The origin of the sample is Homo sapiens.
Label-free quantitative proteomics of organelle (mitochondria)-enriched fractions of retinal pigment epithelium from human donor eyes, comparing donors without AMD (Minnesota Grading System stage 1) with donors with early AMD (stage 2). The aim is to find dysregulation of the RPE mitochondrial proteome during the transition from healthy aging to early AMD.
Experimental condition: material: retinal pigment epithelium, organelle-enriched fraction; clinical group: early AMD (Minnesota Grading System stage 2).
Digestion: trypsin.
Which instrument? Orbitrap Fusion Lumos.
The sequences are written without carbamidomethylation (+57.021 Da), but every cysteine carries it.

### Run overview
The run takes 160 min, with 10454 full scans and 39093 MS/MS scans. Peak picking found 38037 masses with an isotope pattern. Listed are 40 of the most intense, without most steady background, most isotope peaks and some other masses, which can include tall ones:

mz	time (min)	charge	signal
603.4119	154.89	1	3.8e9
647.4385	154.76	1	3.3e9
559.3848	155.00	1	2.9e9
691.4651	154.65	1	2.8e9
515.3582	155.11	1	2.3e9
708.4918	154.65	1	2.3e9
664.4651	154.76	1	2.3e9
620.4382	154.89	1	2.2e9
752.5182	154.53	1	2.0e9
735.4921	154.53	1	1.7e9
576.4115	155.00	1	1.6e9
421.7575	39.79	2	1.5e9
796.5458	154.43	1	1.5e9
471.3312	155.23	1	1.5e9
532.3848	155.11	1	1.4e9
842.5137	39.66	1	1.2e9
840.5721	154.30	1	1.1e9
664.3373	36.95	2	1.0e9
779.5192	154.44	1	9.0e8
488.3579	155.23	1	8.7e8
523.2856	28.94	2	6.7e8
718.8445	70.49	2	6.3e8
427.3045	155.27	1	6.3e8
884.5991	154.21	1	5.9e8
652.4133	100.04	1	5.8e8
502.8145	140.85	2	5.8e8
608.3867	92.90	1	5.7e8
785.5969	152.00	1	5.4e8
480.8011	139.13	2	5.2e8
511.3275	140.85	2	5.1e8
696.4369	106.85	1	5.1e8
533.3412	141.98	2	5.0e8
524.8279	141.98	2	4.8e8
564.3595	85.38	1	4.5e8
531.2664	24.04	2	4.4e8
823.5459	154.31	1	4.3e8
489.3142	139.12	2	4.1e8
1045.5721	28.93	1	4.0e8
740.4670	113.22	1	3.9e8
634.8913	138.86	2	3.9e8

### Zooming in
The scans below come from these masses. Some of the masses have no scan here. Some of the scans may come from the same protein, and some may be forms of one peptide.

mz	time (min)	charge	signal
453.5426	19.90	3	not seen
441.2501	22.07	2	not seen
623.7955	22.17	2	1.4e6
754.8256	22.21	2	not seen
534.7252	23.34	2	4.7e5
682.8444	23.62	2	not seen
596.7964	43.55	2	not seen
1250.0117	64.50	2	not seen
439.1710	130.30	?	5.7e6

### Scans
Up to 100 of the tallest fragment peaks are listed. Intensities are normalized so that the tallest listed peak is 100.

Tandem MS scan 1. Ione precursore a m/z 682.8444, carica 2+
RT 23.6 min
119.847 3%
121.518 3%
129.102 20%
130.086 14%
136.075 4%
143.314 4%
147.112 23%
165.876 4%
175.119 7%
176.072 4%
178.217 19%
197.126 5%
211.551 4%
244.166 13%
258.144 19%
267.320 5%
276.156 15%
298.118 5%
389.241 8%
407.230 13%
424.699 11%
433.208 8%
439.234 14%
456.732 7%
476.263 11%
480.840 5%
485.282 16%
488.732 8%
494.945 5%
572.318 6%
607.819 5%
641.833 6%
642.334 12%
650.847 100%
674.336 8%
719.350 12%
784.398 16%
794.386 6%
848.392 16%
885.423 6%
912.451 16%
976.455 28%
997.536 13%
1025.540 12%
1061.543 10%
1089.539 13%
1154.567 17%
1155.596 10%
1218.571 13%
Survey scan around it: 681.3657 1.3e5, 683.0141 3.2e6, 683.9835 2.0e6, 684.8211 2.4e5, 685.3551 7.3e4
Match: RSQISM(ox)EQLEK (99%)
From: Carbonic anhydrase 14 (CA14, Q9ULX7)
Labelled peaks:
129.102  y1-H2O
130.086  y1-NH3
147.112  y1
258.144  y2-H2O
276.156  y2
389.241  y3
424.699  b7 2+
485.282  b4
488.732  b8 2+
572.318  b5
650.847  precursor-CH4SO 2+
674.336  precursor-NH3 2+
719.350  b6
784.398  b7-CH4SO
848.392  b7
912.451  b8-CH4SO
976.455  b8
1025.540  b9-CH4SO
1061.543  a9
1089.539  b9
1218.571  b10

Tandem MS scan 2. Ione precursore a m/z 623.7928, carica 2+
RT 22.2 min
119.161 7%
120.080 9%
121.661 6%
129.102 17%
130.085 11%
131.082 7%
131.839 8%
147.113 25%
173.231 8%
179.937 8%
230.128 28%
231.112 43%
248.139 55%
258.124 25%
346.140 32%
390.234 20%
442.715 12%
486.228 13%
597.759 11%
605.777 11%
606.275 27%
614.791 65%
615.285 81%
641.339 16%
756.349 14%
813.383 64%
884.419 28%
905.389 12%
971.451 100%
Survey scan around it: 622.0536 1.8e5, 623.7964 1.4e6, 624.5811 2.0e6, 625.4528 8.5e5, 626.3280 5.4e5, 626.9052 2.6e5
Match: QFSAGDNHSGVK (99%)
From: Sushi domain-containing protein 5 (SUSD5, O60279)
Labelled peaks:
120.080  imm(F)
129.102  y1-H2O
130.085  y1-NH3
147.113  y1
248.139  a2
258.124  b2-H2O
346.140  b3-NH3
390.234  y4
442.715  y9 2+
486.228  y10 2+
614.791  precursor-H2O 2+
615.285  precursor-NH3 2+
641.339  y6
756.349  y7
813.383  y8
884.419  y9
971.451  y10

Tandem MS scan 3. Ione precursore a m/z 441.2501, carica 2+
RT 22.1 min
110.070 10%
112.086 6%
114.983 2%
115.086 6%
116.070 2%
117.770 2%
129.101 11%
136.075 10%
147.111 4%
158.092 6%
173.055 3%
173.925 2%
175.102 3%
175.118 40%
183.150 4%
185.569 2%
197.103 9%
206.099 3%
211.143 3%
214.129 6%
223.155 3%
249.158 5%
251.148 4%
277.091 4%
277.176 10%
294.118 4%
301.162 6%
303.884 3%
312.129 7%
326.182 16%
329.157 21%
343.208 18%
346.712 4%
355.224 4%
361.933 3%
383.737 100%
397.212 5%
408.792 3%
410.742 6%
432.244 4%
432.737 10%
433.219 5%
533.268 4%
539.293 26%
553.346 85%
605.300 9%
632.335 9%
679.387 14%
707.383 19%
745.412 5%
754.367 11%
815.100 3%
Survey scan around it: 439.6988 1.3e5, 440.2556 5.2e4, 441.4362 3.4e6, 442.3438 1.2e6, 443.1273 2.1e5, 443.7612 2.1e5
Match: DGRPLPAR (99%)
From: Lysosomal cobalamin transport escort protein LMBD1 (LMBRD1, Q9NUN5)
Labelled peaks:
112.086  imm(R-NH3)
158.092  y1-NH3
173.055  b2
175.118  y1
183.150  int PL-CO
211.143  int PL
214.129  int GR
277.176  y5 2+
301.162  a3
312.129  b3-NH3
326.182  y3-NH3
329.157  b3
343.208  y3
346.712  y6-NH3 2+
355.224  y6 2+
383.737  y7 2+
432.244  precursor-H2O 2+
432.737  precursor-NH3 2+
539.293  b5
553.346  y5
679.387  a7
707.383  b7

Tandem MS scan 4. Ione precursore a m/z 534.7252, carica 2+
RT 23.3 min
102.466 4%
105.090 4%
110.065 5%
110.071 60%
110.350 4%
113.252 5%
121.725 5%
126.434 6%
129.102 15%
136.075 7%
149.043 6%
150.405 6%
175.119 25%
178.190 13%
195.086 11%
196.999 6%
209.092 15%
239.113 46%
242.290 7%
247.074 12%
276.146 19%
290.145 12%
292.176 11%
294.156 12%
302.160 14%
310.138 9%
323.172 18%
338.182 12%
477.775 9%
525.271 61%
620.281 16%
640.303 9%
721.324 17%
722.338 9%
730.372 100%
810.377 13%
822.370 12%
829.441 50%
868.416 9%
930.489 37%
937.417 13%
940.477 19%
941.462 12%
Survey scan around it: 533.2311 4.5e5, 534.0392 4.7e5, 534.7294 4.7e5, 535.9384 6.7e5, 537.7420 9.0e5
Match: MDTTGVECR (90%)
From: Adenylate cyclase type 9 (ADCY9, O60503)
Labelled peaks:
175.119  y1
247.074  b2
620.281  y5
721.324  y6
822.370  y7
937.417  y8

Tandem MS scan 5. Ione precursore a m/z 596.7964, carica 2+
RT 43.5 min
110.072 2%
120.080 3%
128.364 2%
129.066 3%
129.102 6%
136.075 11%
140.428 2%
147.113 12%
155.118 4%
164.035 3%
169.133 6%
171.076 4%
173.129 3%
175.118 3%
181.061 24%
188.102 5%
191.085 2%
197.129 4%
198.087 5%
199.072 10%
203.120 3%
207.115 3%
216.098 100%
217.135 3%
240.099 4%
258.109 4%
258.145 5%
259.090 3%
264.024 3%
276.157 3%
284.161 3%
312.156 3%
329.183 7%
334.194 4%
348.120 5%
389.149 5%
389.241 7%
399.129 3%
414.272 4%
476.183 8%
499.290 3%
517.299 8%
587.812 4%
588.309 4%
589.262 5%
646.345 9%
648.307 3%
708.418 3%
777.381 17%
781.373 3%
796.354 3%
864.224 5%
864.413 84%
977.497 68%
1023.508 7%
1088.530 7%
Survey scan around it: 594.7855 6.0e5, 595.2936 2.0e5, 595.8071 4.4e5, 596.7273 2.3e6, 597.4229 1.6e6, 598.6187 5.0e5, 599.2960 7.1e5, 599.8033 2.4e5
Relative to scan 1, this peptide measures about 172.10 Da lighter. Shared peaks include scan 1's y1, y2 and y3.
Match: SQISMEQLEK (99%)
From: Carbonic anhydrase 14 (CA14, Q9ULX7)
Labelled peaks:
129.102  y1-H2O
147.113  y1
188.102  a2
198.087  b2-H2O
199.072  b2-NH3
216.098  b2
240.099  int EQ-H2O
258.109  int EQ
258.145  y2-H2O
276.157  y2
312.156  b3-NH3
329.183  b3
348.120  int SME
389.149  int MEQ
389.241  y3
476.183  int SMEQ
499.290  y4-H2O
517.299  y4
646.345  y5
777.381  y6
864.413  y7
977.497  y8
1088.530  y9-NH3

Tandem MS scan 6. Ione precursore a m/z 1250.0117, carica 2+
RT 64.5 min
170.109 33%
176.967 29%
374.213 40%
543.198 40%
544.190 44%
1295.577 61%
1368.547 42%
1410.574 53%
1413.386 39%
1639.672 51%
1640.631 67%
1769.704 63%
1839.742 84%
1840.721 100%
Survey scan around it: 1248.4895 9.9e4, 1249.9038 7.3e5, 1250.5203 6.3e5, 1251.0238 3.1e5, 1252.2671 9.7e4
Match: ESQDTVAENDDGGFSEEWEAQR (60%)
From: Presenilin-1 (PSEN1, P49768), if the peptide is right
Labelled peaks:
374.213  y3
543.198  b5-H2O
544.190  b5-NH3
1295.577  y11
1410.574  y12
1639.672  y14
1839.742  y16

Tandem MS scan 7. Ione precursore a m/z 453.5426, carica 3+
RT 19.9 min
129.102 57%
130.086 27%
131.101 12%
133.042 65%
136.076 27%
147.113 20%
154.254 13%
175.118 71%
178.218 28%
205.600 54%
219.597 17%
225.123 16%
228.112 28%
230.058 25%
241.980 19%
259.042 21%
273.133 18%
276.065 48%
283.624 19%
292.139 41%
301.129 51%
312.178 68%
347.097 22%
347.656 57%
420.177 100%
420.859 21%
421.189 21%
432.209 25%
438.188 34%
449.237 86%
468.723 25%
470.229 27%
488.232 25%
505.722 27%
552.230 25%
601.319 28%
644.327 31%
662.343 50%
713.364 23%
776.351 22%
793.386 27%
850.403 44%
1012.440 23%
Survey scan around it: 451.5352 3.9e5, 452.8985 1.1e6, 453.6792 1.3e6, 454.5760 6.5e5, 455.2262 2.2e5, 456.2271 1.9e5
Match: HYHQQIEM(ox)EK (99%)
From: Sushi domain-containing protein 5 (SUSD5, O60279)
Labelled peaks:
129.102  y1-H2O
130.086  y1-NH3
136.076  imm(Y)
147.113  y1
219.597  b3 2+
273.133  a2
283.624  b4 2+
301.129  b2
347.656  b5 2+
420.177  b3-H2O
432.209  precursor-CH4SO 3+
438.188  b3
468.723  b7 2+
488.232  y4-CH4SO
552.230  y4
601.319  y5-CH4SO
776.351  y6-NH3
793.386  y6

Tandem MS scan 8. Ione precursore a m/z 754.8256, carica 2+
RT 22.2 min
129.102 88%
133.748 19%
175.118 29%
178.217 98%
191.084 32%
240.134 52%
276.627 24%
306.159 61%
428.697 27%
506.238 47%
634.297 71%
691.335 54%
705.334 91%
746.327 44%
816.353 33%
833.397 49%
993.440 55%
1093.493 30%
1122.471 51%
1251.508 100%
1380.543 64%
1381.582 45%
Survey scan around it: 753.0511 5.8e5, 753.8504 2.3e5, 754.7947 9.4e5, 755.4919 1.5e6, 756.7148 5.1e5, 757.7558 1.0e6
Match: KEEECQAGAAEMR (99%)
From: CDK5 regulatory subunit-associated protein 3 (CDK5RAP3, Q96JB5)
Labelled peaks:
175.118  y1
240.134  b2-H2O
306.159  y2
506.238  y4
634.297  y6
705.334  y7
833.397  y8
1122.471  y10
1251.508  y11
1380.543  y12

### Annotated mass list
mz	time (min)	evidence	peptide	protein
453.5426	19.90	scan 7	HYHQQIEM(ox)EK	SUSD5
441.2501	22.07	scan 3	DGRPLPAR	LMBRD1
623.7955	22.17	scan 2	QFSAGDNHSGVK	SUSD5
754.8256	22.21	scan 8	KEEECQAGAAEMR	CDK5RAP3
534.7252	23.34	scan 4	MDTTGVECR	ADCY9
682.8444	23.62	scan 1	RSQISM(ox)EQLEK	CA14
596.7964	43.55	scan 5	SQISMEQLEK	CA14
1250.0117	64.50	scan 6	ESQDTVAENDDGGFSEEWEAQR (uncertain)	PSEN1, if the peptide is right
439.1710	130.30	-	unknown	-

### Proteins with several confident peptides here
- Scans 1 and 5: 2 peptides of Carbonic anhydrase 14 (CA14, Q9ULX7). These scans cover residues 233-243 of its 337 residues.
- Scans 2 and 7: 2 peptides of Sushi domain-containing protein 5 (SUSD5, O60279). These scans cover residues 317-328 and 619-628 of its 629 residues.